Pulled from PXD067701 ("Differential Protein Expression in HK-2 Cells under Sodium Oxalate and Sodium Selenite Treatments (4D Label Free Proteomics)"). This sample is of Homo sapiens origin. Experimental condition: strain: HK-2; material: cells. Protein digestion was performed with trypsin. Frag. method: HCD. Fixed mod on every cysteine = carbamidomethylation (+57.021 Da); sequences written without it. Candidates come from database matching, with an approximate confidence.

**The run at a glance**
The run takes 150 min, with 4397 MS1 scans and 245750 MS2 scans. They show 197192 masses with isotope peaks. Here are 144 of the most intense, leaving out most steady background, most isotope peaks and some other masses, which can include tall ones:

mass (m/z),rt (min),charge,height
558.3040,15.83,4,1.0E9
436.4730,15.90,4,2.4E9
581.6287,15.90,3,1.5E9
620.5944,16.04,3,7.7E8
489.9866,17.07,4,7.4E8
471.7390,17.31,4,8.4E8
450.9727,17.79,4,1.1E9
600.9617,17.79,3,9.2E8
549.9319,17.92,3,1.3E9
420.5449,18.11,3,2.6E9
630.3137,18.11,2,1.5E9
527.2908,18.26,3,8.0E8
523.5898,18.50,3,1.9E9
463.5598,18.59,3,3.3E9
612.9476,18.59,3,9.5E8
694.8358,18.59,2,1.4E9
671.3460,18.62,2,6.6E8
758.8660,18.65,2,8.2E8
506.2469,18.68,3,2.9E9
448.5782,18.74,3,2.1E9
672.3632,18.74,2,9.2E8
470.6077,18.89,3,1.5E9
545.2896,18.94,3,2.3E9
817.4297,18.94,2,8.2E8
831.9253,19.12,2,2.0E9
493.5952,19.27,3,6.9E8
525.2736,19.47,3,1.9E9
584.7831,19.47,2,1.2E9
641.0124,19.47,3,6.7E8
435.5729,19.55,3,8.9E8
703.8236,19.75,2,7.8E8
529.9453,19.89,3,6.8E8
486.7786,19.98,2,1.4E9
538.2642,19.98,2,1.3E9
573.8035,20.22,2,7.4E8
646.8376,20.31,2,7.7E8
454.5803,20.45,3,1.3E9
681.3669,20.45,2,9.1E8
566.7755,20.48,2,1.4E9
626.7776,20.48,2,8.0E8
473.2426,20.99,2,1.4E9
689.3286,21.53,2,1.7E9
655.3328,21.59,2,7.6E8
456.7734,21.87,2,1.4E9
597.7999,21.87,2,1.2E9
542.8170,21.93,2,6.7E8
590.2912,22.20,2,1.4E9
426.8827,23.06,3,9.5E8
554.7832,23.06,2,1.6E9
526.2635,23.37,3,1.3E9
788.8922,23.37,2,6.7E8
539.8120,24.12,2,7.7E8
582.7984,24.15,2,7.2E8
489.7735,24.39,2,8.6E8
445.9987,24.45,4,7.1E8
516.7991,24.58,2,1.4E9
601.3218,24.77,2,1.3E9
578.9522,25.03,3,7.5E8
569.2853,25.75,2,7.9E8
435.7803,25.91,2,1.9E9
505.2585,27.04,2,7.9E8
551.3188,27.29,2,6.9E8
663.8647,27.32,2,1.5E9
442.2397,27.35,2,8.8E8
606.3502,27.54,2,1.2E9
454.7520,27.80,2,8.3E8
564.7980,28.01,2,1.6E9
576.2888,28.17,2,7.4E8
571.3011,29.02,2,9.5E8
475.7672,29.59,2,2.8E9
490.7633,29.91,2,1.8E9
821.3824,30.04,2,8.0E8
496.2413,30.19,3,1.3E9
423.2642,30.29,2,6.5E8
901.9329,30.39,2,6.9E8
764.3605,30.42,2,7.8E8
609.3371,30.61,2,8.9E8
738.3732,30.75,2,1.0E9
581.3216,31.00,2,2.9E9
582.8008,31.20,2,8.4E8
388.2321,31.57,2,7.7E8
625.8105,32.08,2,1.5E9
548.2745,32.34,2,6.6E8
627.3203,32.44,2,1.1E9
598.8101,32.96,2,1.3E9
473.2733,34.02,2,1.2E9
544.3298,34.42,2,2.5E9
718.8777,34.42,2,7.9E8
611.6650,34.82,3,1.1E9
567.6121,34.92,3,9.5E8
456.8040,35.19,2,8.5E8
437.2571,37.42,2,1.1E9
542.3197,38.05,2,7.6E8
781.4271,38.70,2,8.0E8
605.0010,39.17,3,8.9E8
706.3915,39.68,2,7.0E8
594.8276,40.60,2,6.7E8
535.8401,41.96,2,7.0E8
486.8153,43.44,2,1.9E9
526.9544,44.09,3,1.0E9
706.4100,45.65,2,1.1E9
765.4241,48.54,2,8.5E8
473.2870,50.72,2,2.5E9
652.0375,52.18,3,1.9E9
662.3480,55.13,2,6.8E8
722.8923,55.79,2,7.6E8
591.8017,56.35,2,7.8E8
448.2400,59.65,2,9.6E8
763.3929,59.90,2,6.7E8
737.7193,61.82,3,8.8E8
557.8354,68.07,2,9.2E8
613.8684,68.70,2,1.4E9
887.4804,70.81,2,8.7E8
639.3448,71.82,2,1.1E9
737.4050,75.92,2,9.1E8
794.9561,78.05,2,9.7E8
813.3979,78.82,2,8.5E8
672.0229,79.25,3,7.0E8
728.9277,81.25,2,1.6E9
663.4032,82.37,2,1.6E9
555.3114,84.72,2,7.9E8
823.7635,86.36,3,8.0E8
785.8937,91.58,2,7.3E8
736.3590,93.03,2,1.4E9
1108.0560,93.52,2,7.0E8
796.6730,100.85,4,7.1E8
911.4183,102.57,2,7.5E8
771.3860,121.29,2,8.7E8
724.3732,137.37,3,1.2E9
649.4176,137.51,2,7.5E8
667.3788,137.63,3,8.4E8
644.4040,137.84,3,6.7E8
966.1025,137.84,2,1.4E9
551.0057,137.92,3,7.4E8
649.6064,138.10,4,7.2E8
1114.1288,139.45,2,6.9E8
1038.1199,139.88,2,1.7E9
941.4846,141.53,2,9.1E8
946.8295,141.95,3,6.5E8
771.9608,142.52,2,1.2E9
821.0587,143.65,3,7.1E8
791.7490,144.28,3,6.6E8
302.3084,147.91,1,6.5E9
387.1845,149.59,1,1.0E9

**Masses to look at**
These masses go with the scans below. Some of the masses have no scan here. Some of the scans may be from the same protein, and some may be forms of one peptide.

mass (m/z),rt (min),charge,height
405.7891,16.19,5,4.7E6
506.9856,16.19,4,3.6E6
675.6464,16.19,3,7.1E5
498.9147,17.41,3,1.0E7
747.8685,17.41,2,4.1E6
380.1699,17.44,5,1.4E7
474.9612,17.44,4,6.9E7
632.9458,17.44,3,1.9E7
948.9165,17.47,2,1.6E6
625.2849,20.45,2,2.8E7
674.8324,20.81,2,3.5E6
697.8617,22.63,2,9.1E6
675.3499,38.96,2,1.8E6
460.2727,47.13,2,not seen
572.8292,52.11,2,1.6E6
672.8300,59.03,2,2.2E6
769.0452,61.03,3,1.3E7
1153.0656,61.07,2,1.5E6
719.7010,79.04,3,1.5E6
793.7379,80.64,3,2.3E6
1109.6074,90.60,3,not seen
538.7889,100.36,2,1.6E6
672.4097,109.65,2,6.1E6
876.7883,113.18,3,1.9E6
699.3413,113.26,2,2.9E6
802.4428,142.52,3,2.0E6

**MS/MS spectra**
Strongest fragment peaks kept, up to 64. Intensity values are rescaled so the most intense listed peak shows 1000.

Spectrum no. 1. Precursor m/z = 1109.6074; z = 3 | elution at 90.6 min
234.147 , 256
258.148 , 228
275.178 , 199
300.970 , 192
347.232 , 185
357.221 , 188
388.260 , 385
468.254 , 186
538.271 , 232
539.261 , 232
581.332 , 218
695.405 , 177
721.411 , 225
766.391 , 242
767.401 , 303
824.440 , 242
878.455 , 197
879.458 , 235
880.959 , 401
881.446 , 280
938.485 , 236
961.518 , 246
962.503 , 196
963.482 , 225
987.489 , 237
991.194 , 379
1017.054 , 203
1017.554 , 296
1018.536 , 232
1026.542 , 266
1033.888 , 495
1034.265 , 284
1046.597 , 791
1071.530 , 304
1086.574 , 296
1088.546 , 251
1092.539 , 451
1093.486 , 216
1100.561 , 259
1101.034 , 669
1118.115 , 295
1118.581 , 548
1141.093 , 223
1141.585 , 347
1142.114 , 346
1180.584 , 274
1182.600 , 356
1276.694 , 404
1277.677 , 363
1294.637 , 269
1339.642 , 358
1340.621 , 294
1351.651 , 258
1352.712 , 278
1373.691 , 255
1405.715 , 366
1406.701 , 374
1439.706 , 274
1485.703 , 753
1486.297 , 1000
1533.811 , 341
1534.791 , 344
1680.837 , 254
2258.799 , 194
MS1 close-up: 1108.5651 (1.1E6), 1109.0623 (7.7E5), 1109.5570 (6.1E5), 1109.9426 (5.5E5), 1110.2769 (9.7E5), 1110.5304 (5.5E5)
First choice: DIKPQLELIEDEEKLKETEPVEAYVIQK (0.90)
Protein: Microtubule-associated protein 1B (MAP1B, P46821)
Assigned peaks: {"258.15": "y2-NH3", "388.26": "y3", "581.33": "b10-H2O 2+", "695.41": "b6", "721.41": "y6", "767.40": "y13 2+", "824.44": "b7", "961.52": "b16 2+", "1017.05": "y17 2+", "1017.55": "b17-NH3 2+", "1046.60": "y9", "1141.09": "b19 2+", "1141.59": "b19 2+ 13C", "1276.69": "y11", "1277.68": "b11-NH3", "1405.72": "y12", "1406.70": "b12-NH3", "1533.81": "y13", "1534.79": "b13-H2O", "1680.84": "b14"}

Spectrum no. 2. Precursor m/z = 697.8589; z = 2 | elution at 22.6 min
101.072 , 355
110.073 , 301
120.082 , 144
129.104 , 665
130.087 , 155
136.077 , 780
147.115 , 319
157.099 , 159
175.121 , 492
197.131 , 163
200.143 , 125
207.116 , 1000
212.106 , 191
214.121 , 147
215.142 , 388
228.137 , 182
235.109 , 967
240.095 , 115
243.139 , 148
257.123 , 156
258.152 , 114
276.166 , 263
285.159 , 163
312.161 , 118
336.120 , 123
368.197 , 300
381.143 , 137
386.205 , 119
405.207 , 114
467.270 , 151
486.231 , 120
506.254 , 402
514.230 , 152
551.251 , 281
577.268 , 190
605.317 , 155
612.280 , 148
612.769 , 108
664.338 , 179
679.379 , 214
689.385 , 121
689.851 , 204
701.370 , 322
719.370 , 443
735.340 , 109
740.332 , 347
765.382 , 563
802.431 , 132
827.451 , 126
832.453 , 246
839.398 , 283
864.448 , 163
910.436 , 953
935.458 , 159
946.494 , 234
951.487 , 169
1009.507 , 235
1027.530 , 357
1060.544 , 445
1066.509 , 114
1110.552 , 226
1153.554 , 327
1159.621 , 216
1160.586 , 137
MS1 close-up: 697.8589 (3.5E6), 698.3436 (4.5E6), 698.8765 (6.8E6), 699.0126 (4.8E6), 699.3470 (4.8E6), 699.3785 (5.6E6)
First choice: GVQTVAVYSEADR (0.99)
Protein: Methylcrotonoyl-CoA carboxylase subunit alpha, mitochondrial (MCCC1, Q96RQ3)
Assigned peaks: {"101.07": "immonium Q", "129.10": "a2", "136.08": "immonium Y", "157.10": "b2", "175.12": "y1", "285.16": "b3", "368.20": "b4-H2O", "386.21": "b4", "467.27": "b5-H2O", "577.27": "y5", "740.33": "y6", "839.40": "y7", "910.44": "y8", "1009.51": "y9", "1110.55": "y10"}

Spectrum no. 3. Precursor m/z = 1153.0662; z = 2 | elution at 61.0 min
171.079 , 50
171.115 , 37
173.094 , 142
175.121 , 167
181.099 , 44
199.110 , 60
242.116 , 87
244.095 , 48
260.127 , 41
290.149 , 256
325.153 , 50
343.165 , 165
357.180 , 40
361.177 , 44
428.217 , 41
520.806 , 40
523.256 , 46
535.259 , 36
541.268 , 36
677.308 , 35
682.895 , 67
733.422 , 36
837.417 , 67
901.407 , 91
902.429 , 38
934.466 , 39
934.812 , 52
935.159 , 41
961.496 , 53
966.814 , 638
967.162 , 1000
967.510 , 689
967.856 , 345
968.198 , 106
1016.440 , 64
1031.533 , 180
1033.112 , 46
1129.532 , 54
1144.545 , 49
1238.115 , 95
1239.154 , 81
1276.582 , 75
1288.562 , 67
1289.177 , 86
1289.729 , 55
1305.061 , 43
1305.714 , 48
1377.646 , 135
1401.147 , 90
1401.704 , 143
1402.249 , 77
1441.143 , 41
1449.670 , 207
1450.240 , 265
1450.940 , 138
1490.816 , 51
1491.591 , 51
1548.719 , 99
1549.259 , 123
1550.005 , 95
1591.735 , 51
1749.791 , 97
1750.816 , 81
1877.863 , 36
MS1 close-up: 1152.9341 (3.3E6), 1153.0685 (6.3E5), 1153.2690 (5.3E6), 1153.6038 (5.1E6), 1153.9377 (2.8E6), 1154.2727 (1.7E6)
First choice: GADIAQGTTLTFLDSHCEVNR (0.90)
Protein: Polypeptide N-acetylgalactosaminyltransferase 14 (GALNT14, Q96FL9)
Assigned peaks: {"175.12": "y1", "244.10": "b3", "357.18": "b4", "428.22": "b5", "677.31": "y5", "901.41": "y7", "1016.44": "y8", "1031.53": "y18 2+", "1129.53": "y9", "1144.55": "prec-NH3 2+", "1276.58": "y10", "1377.65": "y11", "1591.74": "y13", "1749.79": "y15", "1877.86": "y16"}

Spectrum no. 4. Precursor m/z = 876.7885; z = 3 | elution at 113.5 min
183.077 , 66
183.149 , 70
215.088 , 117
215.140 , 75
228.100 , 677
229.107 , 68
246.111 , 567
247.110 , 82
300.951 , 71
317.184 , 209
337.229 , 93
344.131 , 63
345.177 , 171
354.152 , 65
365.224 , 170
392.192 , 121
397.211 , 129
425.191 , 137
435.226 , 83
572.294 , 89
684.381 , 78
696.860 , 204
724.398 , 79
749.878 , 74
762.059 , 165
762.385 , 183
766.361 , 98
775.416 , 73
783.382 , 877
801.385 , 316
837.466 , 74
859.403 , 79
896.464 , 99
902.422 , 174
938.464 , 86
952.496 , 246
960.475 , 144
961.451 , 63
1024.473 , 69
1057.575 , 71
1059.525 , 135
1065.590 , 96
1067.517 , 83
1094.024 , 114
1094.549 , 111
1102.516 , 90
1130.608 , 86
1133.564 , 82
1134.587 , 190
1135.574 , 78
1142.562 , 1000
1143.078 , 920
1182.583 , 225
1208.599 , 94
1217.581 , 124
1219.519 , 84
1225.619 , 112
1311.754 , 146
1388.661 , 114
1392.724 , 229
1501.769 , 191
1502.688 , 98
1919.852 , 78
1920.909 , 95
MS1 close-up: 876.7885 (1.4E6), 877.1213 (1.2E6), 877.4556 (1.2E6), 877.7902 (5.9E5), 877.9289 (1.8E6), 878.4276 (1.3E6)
First choice: SSAVPPGLPVYLDLCYIPNHSNSK (0.90)
Protein: Microtubule-associated protein 1B (MAP1B, P46821)
Assigned peaks: {"228.10": "b3-H2O", "246.11": "b3", "317.18": "a4", "345.18": "b4", "392.19": "y7 2+", "435.23": "y4", "766.36": "y7-NH3", "783.38": "y7", "896.46": "y8", "960.48": "y16 2+", "1059.53": "y9", "1133.56": "y20-H2O 2+", "1142.56": "y20 2+"}

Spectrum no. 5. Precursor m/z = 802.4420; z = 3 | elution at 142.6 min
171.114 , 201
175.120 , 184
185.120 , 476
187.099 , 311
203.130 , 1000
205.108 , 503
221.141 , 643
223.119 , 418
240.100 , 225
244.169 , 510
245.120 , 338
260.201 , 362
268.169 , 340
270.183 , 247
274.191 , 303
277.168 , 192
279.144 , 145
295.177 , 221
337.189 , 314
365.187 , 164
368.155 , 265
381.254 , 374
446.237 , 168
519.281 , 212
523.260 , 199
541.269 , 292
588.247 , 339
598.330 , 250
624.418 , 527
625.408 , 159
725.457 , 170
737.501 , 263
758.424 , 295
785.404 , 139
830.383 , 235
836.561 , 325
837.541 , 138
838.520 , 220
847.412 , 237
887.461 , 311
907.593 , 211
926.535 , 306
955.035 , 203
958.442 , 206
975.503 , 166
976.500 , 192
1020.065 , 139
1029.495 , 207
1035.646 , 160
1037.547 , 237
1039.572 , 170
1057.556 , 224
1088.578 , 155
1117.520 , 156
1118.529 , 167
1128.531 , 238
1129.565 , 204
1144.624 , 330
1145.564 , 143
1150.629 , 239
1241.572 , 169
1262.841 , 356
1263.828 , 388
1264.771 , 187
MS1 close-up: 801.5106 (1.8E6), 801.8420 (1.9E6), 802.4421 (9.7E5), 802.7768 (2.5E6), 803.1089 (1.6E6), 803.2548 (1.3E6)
First choice: EGPVASPPFMDLEQAVLPAVIPK (0.90)
Protein: Serine/threonine-protein kinase WNK1 (WNK1, Q9H4A3)
Assigned peaks: {"244.17": "y2", "365.19": "b4-H2O", "523.26": "b6-H2O", "541.27": "b6", "624.42": "y6", "737.50": "y7", "836.56": "y8", "907.59": "y9", "1035.65": "y10", "1128.53": "b11", "1241.57": "b12"}

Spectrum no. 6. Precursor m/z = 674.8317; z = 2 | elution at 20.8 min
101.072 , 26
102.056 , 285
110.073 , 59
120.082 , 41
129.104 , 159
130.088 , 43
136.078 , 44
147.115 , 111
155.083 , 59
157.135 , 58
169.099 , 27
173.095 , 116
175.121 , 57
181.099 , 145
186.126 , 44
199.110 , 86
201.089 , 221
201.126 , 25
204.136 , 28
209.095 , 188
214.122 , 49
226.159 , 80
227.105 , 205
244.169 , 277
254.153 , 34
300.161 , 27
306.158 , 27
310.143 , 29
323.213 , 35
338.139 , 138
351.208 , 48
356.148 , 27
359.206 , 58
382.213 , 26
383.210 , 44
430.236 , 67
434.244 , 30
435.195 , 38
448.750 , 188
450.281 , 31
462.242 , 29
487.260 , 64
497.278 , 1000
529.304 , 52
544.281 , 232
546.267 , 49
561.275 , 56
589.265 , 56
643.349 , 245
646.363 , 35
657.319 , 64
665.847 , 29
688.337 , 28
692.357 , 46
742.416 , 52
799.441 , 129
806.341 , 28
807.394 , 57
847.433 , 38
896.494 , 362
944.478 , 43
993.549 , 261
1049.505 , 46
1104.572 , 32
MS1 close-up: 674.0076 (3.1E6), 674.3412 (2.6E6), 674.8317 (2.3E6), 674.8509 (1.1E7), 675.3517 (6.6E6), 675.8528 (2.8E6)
First choice: AEVNQDYGLDPK (0.99)
Protein: Fumarate hydratase, mitochondrial (FH, P07954)
Assigned peaks: {"101.07": "immonium Q", "102.06": "immonium E", "129.10": "y1-H2O", "130.09": "y1-NH3", "136.08": "immonium Y", "147.12": "y1", "173.10": "a2", "201.09": "b2", "226.16": "y2-H2O", "244.17": "y2", "300.16": "b3", "529.30": "y5", "807.39": "y7", "1049.51": "y9"}

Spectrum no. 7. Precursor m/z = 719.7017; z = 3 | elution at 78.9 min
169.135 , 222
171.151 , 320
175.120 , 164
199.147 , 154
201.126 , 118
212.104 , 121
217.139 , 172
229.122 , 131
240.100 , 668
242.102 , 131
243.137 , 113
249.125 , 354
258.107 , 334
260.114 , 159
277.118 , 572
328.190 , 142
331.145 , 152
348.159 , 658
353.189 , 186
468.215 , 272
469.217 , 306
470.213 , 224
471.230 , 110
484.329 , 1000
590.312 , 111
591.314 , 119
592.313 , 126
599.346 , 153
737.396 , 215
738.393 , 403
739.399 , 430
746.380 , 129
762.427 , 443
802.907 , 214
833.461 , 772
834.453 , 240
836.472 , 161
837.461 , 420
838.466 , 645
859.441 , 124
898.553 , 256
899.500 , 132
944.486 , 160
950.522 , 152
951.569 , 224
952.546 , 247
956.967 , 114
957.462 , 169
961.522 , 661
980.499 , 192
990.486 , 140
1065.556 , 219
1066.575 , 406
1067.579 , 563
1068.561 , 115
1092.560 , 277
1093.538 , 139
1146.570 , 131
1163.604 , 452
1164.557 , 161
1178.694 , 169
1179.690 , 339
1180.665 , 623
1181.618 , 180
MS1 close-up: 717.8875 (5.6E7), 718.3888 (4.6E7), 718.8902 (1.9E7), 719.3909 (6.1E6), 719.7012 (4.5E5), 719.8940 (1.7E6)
First choice: IMDYSLLMSIHNIDHAQR (0.60)
Protein: Putative PIP5K1A and PSMD4-like protein (PIPSL, A2A3N6) (or a close relative), if the peptide is right
Assigned peaks: {"175.12": "y1", "217.14": "a2", "739.40": "y6", "956.97": "y16 2+", "957.46": "y16 2+ 13C", "990.49": "y8"}

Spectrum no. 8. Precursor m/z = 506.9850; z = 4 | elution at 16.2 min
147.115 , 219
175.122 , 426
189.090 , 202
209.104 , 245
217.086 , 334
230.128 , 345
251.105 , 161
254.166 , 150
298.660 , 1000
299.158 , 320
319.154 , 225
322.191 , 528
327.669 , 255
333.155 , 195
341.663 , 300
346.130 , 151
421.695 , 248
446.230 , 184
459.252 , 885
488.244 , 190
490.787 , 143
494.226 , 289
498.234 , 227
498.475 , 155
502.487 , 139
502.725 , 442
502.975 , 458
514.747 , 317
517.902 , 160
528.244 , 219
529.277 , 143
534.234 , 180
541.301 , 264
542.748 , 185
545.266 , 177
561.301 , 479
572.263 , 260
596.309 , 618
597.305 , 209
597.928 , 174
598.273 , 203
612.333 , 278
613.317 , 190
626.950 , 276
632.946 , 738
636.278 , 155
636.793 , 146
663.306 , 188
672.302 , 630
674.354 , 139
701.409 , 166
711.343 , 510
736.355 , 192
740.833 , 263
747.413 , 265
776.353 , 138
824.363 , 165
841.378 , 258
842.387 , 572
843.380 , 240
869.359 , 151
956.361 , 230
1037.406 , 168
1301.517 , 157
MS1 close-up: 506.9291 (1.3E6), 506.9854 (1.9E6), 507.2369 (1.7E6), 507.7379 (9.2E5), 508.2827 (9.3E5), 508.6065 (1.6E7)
First choice: KSEEAHAEDSVMDHHFR (0.99)
Protein: SERPINE1 mRNA-binding protein 1 (SERBP1, Q8NC51)
Assigned peaks: {"175.12": "y1", "189.09": "int SE-CO", "209.10": "int AH", "217.09": "int SE", "230.13": "y3 2+", "298.66": "y4 2+", "322.19": "y2", "333.16": "b9 3+", "341.66": "b6 2+", "346.13": "int SEE", "421.70": "y6 2+", "459.25": "y3", "494.23": "y12 3+", "502.49": "prec-H2O 4+", "502.73": "prec-NH3 4+", "502.98": "prec-NH3 4+ 13C", "514.75": "y8 2+", "517.90": "y13 3+", "528.24": "b5-NH3", "545.27": "b5", "572.26": "y9 2+", "596.31": "y4", "632.95": "y16 3+", "663.31": "y11-H2O 2+", "672.30": "y11 2+", "711.34": "y5", "740.83": "y12 2+", "776.35": "y13 2+", "824.36": "y6-H2O", "842.39": "y6"}

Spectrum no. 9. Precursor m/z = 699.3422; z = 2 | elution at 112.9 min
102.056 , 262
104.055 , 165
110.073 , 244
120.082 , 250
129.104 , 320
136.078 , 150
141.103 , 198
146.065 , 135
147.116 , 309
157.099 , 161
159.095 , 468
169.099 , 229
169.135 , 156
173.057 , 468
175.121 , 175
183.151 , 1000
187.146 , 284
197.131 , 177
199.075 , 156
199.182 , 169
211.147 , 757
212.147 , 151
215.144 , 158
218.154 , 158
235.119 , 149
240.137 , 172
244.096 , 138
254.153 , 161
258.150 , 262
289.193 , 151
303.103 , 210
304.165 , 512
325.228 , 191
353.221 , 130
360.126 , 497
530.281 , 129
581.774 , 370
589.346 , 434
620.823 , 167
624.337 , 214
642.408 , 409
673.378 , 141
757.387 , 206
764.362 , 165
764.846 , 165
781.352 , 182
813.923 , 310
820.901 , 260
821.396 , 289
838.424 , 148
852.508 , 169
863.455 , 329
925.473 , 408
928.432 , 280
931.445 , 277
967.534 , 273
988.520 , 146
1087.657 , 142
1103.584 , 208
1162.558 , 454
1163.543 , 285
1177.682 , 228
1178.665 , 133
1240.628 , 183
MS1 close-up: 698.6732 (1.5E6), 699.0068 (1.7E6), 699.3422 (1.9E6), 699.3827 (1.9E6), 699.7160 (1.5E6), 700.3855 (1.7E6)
First choice: [Acetyl]-MEGLSDVASFATK (0.90)
Protein: StAR-related lipid transfer protein 4 (STARD4, Q96DR4)
Assigned peaks: {"102.06": "immonium E", "104.06": "immonium M", "120.08": "immonium F", "129.10": "y1-H2O", "146.07": "a1", "147.12": "y1", "303.10": "b2", "304.17": "y6-NH3 2+", "360.13": "b3", "624.34": "y6", "821.40": "y8-NH3", "838.42": "y8", "925.47": "y9"}

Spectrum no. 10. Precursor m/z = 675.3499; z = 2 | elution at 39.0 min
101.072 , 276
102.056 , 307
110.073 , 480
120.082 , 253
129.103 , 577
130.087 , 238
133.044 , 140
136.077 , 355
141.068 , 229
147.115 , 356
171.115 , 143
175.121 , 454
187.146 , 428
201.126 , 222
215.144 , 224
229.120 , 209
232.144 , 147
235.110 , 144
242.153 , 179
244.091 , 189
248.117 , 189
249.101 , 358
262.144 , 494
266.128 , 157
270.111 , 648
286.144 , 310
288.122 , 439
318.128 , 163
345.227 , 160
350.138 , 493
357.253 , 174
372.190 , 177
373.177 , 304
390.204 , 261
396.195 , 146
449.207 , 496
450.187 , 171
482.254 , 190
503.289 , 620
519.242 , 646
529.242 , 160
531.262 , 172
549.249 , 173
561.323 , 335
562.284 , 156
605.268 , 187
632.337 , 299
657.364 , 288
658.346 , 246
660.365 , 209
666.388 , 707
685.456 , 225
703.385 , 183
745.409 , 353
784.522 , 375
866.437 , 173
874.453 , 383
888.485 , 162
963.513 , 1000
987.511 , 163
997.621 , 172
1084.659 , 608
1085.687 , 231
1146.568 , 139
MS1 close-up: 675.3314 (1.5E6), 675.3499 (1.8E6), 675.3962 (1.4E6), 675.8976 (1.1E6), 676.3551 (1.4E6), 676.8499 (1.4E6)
First choice: ASEVPYASGMPIK (0.99)
Protein: Putative PIP5K1A and PSMD4-like protein (PIPSL, A2A3N6) (or a close relative)
Assigned peaks: {"102.06": "immonium E", "129.10": "y1-H2O", "130.09": "y1-NH3", "136.08": "immonium Y", "141.07": "b2-H2O", "147.12": "y1", "270.11": "b3-H2O", "288.12": "b3", "357.25": "y3", "482.25": "y9 2+", "632.34": "y6", "703.39": "y7", "866.44": "y8", "963.51": "y9"}

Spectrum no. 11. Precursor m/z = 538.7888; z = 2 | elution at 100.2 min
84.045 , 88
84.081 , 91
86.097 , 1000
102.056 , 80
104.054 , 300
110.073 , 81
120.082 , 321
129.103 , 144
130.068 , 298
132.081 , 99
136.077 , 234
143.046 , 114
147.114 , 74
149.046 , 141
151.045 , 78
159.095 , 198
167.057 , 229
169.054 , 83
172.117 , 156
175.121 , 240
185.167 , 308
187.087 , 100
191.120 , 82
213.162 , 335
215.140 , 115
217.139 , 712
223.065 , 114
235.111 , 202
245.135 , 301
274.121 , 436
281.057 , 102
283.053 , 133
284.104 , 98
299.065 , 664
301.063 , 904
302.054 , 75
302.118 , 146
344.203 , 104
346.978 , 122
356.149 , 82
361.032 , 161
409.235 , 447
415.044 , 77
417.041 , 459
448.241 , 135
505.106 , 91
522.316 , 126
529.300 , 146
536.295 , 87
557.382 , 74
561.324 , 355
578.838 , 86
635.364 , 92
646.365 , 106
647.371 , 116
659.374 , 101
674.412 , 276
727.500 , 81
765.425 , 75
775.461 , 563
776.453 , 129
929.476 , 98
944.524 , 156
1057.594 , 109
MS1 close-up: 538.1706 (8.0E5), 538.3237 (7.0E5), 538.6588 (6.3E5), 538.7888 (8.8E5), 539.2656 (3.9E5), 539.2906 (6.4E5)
First choice: DWTLLCLR (0.99)
Protein: Zinc finger protein 579 (ZNF579, Q8NAF0)
Assigned peaks: {"86.10": "immonium L/I", "159.10": "immonium W", "175.12": "y1", "274.12": "a2", "284.10": "b2-H2O", "302.12": "b2", "448.24": "y3", "561.32": "y4", "674.41": "y5", "775.46": "y6", "944.52": "y7-NH3"}

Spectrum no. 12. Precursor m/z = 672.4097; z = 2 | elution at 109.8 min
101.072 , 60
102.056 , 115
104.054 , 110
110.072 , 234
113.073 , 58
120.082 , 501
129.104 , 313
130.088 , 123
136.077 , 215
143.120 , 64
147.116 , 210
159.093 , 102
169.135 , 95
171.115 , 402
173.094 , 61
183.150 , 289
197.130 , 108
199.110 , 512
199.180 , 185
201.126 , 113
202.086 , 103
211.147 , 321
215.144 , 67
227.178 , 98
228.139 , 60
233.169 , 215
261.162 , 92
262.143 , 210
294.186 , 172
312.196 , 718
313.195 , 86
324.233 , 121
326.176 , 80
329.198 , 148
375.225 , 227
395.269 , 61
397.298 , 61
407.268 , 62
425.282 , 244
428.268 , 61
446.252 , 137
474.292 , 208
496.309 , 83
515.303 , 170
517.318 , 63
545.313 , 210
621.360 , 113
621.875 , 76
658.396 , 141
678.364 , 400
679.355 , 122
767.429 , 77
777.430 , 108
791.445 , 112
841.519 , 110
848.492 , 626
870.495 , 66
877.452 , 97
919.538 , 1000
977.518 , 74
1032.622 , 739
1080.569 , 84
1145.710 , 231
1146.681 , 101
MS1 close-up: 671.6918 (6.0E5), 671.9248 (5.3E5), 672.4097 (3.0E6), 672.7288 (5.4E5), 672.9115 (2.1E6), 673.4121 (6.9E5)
First choice: TPIIAGGLFVIDK (0.99)
Protein: Polypeptide N-acetylgalactosaminyltransferase 14 (GALNT14, Q96FL9)
Assigned peaks: {"120.08": "immonium F", "129.10": "y1-H2O", "130.09": "y1-NH3", "147.12": "y1", "171.12": "a2", "183.15": "int PI-CO", "199.11": "b2", "211.15": "int PI", "227.18": "int II", "233.17": "int LF-CO", "261.16": "int LF", "262.14": "y2", "294.19": "b3-H2O", "312.20": "b3", "324.23": "int PII", "375.23": "y3", "395.27": "int PIIA", "407.27": "b4-H2O", "425.28": "b4", "474.29": "y4", "496.31": "b5", "621.36": "y5", "621.88": "y12 2+", "848.49": "y8", "870.50": "b9", "919.54": "y9", "1032.62": "y10", "1145.71": "y11"}

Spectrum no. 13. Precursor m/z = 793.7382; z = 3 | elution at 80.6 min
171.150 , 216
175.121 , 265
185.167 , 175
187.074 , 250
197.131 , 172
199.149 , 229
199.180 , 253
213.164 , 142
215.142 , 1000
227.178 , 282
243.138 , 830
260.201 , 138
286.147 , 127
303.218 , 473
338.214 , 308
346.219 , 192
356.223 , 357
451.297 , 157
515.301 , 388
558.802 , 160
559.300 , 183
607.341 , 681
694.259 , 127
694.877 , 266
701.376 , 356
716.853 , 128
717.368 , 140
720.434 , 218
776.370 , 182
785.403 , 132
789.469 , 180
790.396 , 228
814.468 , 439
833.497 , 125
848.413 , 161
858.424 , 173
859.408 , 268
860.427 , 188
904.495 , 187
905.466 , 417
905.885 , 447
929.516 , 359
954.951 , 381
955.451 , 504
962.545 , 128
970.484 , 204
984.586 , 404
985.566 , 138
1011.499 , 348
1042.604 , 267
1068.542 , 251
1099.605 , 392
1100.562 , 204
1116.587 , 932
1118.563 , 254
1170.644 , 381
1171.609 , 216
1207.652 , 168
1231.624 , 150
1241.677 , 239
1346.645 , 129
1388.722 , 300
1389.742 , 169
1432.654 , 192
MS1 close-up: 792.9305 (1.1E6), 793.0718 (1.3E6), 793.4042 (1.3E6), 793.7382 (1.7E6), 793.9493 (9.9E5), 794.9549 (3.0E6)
First choice: EIILVDDFSNDPDDCKQLIK selected as M+2 (0.90)
Protein: Polypeptide N-acetylgalactosaminyltransferase 14 (GALNT14, Q96FL9)
Assigned peaks: {"215.14": "a2", "243.14": "b2", "260.20": "y2", "338.21": "b3-H2O", "356.22": "b3", "451.30": "b4-H2O", "558.80": "y9 2+", "559.30": "y9 2+ 13C", "716.85": "y12 2+", "789.47": "y6", "790.40": "y13 2+", "904.50": "y7", "954.95": "y16 2+", "955.45": "y16 2+ 13C", "1011.50": "y17 2+", "1116.59": "y9", "1231.62": "y10"}

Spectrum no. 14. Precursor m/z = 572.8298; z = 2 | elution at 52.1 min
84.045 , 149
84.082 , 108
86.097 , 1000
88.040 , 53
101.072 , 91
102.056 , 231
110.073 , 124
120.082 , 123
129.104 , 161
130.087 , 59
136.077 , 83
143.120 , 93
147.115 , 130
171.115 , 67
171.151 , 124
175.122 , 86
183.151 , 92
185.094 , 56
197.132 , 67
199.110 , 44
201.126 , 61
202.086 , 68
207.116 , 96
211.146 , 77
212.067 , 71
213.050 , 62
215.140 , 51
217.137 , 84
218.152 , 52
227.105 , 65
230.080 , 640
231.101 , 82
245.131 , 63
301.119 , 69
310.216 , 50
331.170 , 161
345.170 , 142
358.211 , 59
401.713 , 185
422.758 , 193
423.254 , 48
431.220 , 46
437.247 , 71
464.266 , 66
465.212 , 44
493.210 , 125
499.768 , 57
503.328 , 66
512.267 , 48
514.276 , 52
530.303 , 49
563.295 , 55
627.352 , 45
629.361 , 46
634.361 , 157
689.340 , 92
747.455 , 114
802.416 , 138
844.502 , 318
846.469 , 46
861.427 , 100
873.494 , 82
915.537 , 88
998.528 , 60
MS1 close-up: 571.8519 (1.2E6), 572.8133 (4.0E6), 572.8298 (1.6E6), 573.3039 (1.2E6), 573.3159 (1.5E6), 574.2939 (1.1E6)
First choice: TGLPFVTAPNK (0.70)
Protein: Fumarate hydratase, mitochondrial (FH, P07954), if the peptide is right
Assigned peaks: {"84.08": "immonium K-NH3", "86.10": "immonium L/I", "120.08": "immonium F", "129.10": "y1-H2O", "130.09": "y1-NH3", "147.12": "y1", "358.21": "y3", "437.25": "y8 2+", "530.30": "y5", "629.36": "y6", "873.49": "y8", "998.53": "b10"}

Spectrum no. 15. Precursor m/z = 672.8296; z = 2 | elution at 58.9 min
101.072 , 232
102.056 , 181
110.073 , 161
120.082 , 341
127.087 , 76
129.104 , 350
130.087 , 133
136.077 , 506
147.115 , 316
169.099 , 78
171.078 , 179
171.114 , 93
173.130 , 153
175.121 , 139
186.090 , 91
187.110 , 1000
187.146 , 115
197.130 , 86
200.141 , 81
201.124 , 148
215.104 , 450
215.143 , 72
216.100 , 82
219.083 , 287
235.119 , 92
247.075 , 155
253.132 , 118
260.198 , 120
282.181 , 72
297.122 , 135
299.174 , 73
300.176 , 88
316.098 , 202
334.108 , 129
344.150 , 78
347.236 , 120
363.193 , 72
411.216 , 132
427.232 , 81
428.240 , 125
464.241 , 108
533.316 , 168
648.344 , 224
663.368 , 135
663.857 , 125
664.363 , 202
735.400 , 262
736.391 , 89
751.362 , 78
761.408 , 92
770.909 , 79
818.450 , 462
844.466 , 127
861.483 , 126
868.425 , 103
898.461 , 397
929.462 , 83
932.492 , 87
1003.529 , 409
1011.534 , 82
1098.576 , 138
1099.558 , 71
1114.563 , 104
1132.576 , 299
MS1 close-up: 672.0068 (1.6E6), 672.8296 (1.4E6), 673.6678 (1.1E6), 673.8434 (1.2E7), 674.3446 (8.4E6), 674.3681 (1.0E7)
First choice: DMSLYASLTSEK (0.99)
Protein: Microtubule-associated protein 1B (MAP1B, P46821)
Assigned peaks: {"102.06": "immonium E", "129.10": "y1-H2O", "130.09": "y1-NH3", "136.08": "immonium Y", "147.12": "y1", "219.08": "a2", "247.08": "b2", "316.10": "b3-H2O", "334.11": "b3", "363.19": "y3", "464.24": "y4", "664.36": "y6", "735.40": "y7", "898.46": "y8", "1011.53": "y9", "1098.58": "y10"}

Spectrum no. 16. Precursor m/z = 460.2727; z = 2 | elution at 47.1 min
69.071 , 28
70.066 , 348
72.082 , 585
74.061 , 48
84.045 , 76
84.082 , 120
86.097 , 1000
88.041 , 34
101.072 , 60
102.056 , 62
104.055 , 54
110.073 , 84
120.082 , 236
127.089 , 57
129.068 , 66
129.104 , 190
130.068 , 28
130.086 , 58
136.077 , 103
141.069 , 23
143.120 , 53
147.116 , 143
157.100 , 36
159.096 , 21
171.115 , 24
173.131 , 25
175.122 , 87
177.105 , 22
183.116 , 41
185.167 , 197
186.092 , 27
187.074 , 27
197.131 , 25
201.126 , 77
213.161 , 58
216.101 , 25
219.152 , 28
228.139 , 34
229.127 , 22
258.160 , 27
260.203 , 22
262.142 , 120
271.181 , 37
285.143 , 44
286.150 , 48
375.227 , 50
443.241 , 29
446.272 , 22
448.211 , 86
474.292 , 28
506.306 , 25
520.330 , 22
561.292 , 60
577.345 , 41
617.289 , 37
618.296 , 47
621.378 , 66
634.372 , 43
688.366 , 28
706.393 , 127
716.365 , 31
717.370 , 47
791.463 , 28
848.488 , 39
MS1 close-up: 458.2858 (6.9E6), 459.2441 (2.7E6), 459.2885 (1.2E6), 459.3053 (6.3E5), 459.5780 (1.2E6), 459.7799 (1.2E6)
Compared with scan 12, the neutral mass is about 424.27 Da lighter. Recurring here: scan 12's y1, y2, y3, y4 and y8.
First choice: AGGLFVIDK (0.50); else AGGIFVIDK (0.30)
Protein: Polypeptide N-acetylgalactosaminyltransferase 14 (GALNT14, Q96FL9) (or a close relative)
Assigned peaks (best match): {"72.08": "immonium V", "84.08": "immonium K-NH3", "86.10": "immonium L/I", "88.04": "immonium D", "101.07": "a2", "120.08": "immonium F", "129.07": "b2", "129.10": "y1-H2O", "130.09": "y1-NH3", "143.12": "int GL-CO", "147.12": "y1", "171.12": "int GL", "185.17": "int VI-CO", "186.09": "b3", "213.16": "int VI", "262.14": "y2", "375.23": "y3", "474.29": "y4", "621.38": "y5", "791.46": "y7", "848.49": "y8"}

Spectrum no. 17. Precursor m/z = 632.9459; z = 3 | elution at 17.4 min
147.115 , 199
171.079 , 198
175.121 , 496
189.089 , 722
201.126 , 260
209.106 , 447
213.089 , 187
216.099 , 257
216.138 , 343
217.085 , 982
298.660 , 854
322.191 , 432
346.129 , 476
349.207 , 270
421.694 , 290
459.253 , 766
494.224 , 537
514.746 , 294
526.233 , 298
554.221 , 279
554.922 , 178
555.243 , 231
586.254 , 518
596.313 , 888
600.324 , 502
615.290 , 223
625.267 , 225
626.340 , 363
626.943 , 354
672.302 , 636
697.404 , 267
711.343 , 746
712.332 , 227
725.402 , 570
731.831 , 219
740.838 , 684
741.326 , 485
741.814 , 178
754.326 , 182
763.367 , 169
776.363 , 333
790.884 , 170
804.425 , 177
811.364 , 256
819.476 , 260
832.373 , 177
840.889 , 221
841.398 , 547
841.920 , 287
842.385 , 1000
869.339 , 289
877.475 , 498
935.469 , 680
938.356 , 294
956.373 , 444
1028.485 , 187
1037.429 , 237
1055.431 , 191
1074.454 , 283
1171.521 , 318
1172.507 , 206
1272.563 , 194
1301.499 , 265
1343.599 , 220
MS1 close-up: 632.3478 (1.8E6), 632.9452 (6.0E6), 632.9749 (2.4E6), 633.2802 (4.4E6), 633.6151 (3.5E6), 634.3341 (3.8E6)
Compared with scan 8, the neutral mass is about 128.10 Da lighter. The peaks in common include that scan's y4, y4 2+, y5, y6, y6 2+, y8 2+, y11 2+ and y12 2+.
First choice: SEEAHAEDSVMDHHFR (0.99)
Protein: SERPINE1 mRNA-binding protein 1 (SERBP1, Q8NC51)
Assigned peaks: {"175.12": "y1", "189.09": "a2", "209.11": "int AH", "217.09": "b2", "298.66": "y4 2+", "322.19": "y2", "346.13": "b3", "421.69": "y6 2+", "459.25": "y3", "514.75": "y8 2+", "596.31": "y4", "625.27": "b6", "626.94": "prec-H2O 3+", "672.30": "y11 2+", "711.34": "y5", "731.83": "y12-H2O 2+", "740.84": "y12 2+", "842.39": "y6", "869.34": "b8", "938.36": "b9-H2O", "956.37": "b9", "1028.49": "y8", "1037.43": "b10-H2O", "1055.43": "b10", "1272.56": "y10", "1301.50": "b12", "1343.60": "y11"}

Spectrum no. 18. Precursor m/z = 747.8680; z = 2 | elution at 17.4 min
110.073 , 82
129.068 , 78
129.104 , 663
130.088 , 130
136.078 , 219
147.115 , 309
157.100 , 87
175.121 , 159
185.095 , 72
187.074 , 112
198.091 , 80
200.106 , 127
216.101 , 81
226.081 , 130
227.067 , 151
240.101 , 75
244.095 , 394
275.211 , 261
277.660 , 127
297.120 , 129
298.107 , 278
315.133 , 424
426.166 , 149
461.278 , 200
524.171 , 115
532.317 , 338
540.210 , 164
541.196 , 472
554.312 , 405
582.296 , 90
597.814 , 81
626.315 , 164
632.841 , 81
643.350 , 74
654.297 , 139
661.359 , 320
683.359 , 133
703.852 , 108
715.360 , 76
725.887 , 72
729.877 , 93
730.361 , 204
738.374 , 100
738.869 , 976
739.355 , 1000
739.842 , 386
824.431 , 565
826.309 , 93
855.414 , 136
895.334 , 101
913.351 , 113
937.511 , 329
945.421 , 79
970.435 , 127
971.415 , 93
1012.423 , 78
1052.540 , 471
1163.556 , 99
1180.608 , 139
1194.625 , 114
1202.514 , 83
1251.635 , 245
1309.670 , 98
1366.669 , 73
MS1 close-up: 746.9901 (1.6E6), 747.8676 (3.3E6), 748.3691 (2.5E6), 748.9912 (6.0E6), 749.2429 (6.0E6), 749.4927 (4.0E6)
First choice: QDAQDLYEAGEKK (0.99)
Protein: Annexin A4 (ANXA4, P09525)
Assigned peaks: {"129.07": "int AG", "129.10": "y1-H2O", "130.09": "y1-NH3", "136.08": "immonium Y", "147.12": "y1", "187.07": "int DA", "200.11": "int AQ", "216.10": "a2", "226.08": "b2-H2O", "227.07": "b2-NH3", "244.10": "b2", "275.21": "y2", "297.12": "b3-H2O", "298.11": "b3-NH3", "315.13": "b3", "426.17": "b4-NH3", "461.28": "y4", "532.32": "y5", "540.21": "b5-H2O", "541.20": "b5-NH3", "582.30": "y10-NH3 2+", "626.32": "y11 2+", "643.35": "y6-H2O", "661.36": "y6", "738.87": "prec-H2O 2+", "739.36": "prec-NH3 2+", "824.43": "y7", "937.51": "y8", "945.42": "b8-H2O", "1052.54": "y9", "1163.56": "y10-NH3", "1180.61": "y10", "1202.51": "b11-H2O", "1251.64": "y11", "1366.67": "y12"}
Probably co-isolated: M[Oxidation]REDYDSVEQDGDEPGPQR/3 at m/z 746.99, with y1 175.12, y5 554.31, y6 683.36, b7 913.35, y9 970.44, b8 1012.42

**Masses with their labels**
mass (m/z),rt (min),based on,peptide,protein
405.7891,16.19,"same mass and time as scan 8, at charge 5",KSEEAHAEDSVMDHHFR,SERBP1
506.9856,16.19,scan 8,KSEEAHAEDSVMDHHFR,SERBP1
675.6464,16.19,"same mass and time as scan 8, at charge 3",KSEEAHAEDSVMDHHFR,SERBP1
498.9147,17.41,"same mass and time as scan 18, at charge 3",QDAQDLYEAGEKK,ANXA4
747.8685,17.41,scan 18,QDAQDLYEAGEKK,ANXA4
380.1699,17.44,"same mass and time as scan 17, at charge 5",SEEAHAEDSVMDHHFR,SERBP1
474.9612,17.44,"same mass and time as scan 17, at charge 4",SEEAHAEDSVMDHHFR,SERBP1
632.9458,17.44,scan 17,SEEAHAEDSVMDHHFR,SERBP1
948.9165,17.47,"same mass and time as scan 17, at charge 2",SEEAHAEDSVMDHHFR,SERBP1
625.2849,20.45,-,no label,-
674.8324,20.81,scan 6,AEVNQDYGLDPK,FH
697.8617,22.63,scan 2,GVQTVAVYSEADR,MCCC1
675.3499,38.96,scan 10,ASEVPYASGMPIK,PIPSL (or a close relative)
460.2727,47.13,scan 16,AGGLFVIDK (I or L uncertain),GALNT14 (or a close relative)
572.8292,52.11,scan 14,TGLPFVTAPNK (uncertain),"FH, if the peptide is right"
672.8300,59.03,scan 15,DMSLYASLTSEK,MAP1B
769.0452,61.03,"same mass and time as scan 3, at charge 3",GADIAQGTTLTFLDSHCEVNR,GALNT14
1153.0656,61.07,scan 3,GADIAQGTTLTFLDSHCEVNR,GALNT14
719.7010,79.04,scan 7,IMDYSLLMSIHNIDHAQR (uncertain),"PIPSL (or a close relative), if the peptide is right"
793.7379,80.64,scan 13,EIILVDDFSNDPDDCKQLIK selected as M+2,GALNT14
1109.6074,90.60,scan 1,DIKPQLELIEDEEKLKETEPVEAYVIQK,MAP1B
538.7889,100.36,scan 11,DWTLLCLR,ZNF579
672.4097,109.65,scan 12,TPIIAGGLFVIDK,GALNT14
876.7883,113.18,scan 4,SSAVPPGLPVYLDLCYIPNHSNSK,MAP1B
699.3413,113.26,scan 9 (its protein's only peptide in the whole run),[Acetyl]-MEGLSDVASFATK,STARD4 (rests on one peptide)
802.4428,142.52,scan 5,EGPVASPPFMDLEQAVLPAVIPK,WNK1

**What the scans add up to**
- Scans 1, 4 and 15: 3 peptides of Microtubule-associated protein 1B (MAP1B, P46821). These scans cover residues 853-880, 1758-1769 and 2347-2370 of its 2468 residues.
- Scans 3, 12, 13 and 16: 4 peptides of Polypeptide N-acetylgalactosaminyltransferase 14 (GALNT14, Q96FL9). These scans cover residues 145-164, 186-206 and 277-289 of its 552 residues. 1 of the peptides could also come from a close relative.
- Scans 8 and 17: 2 peptides of SERPINE1 mRNA-binding protein 1 (SERBP1, Q8NC51). These scans cover residues 329-345 of its 408 residues.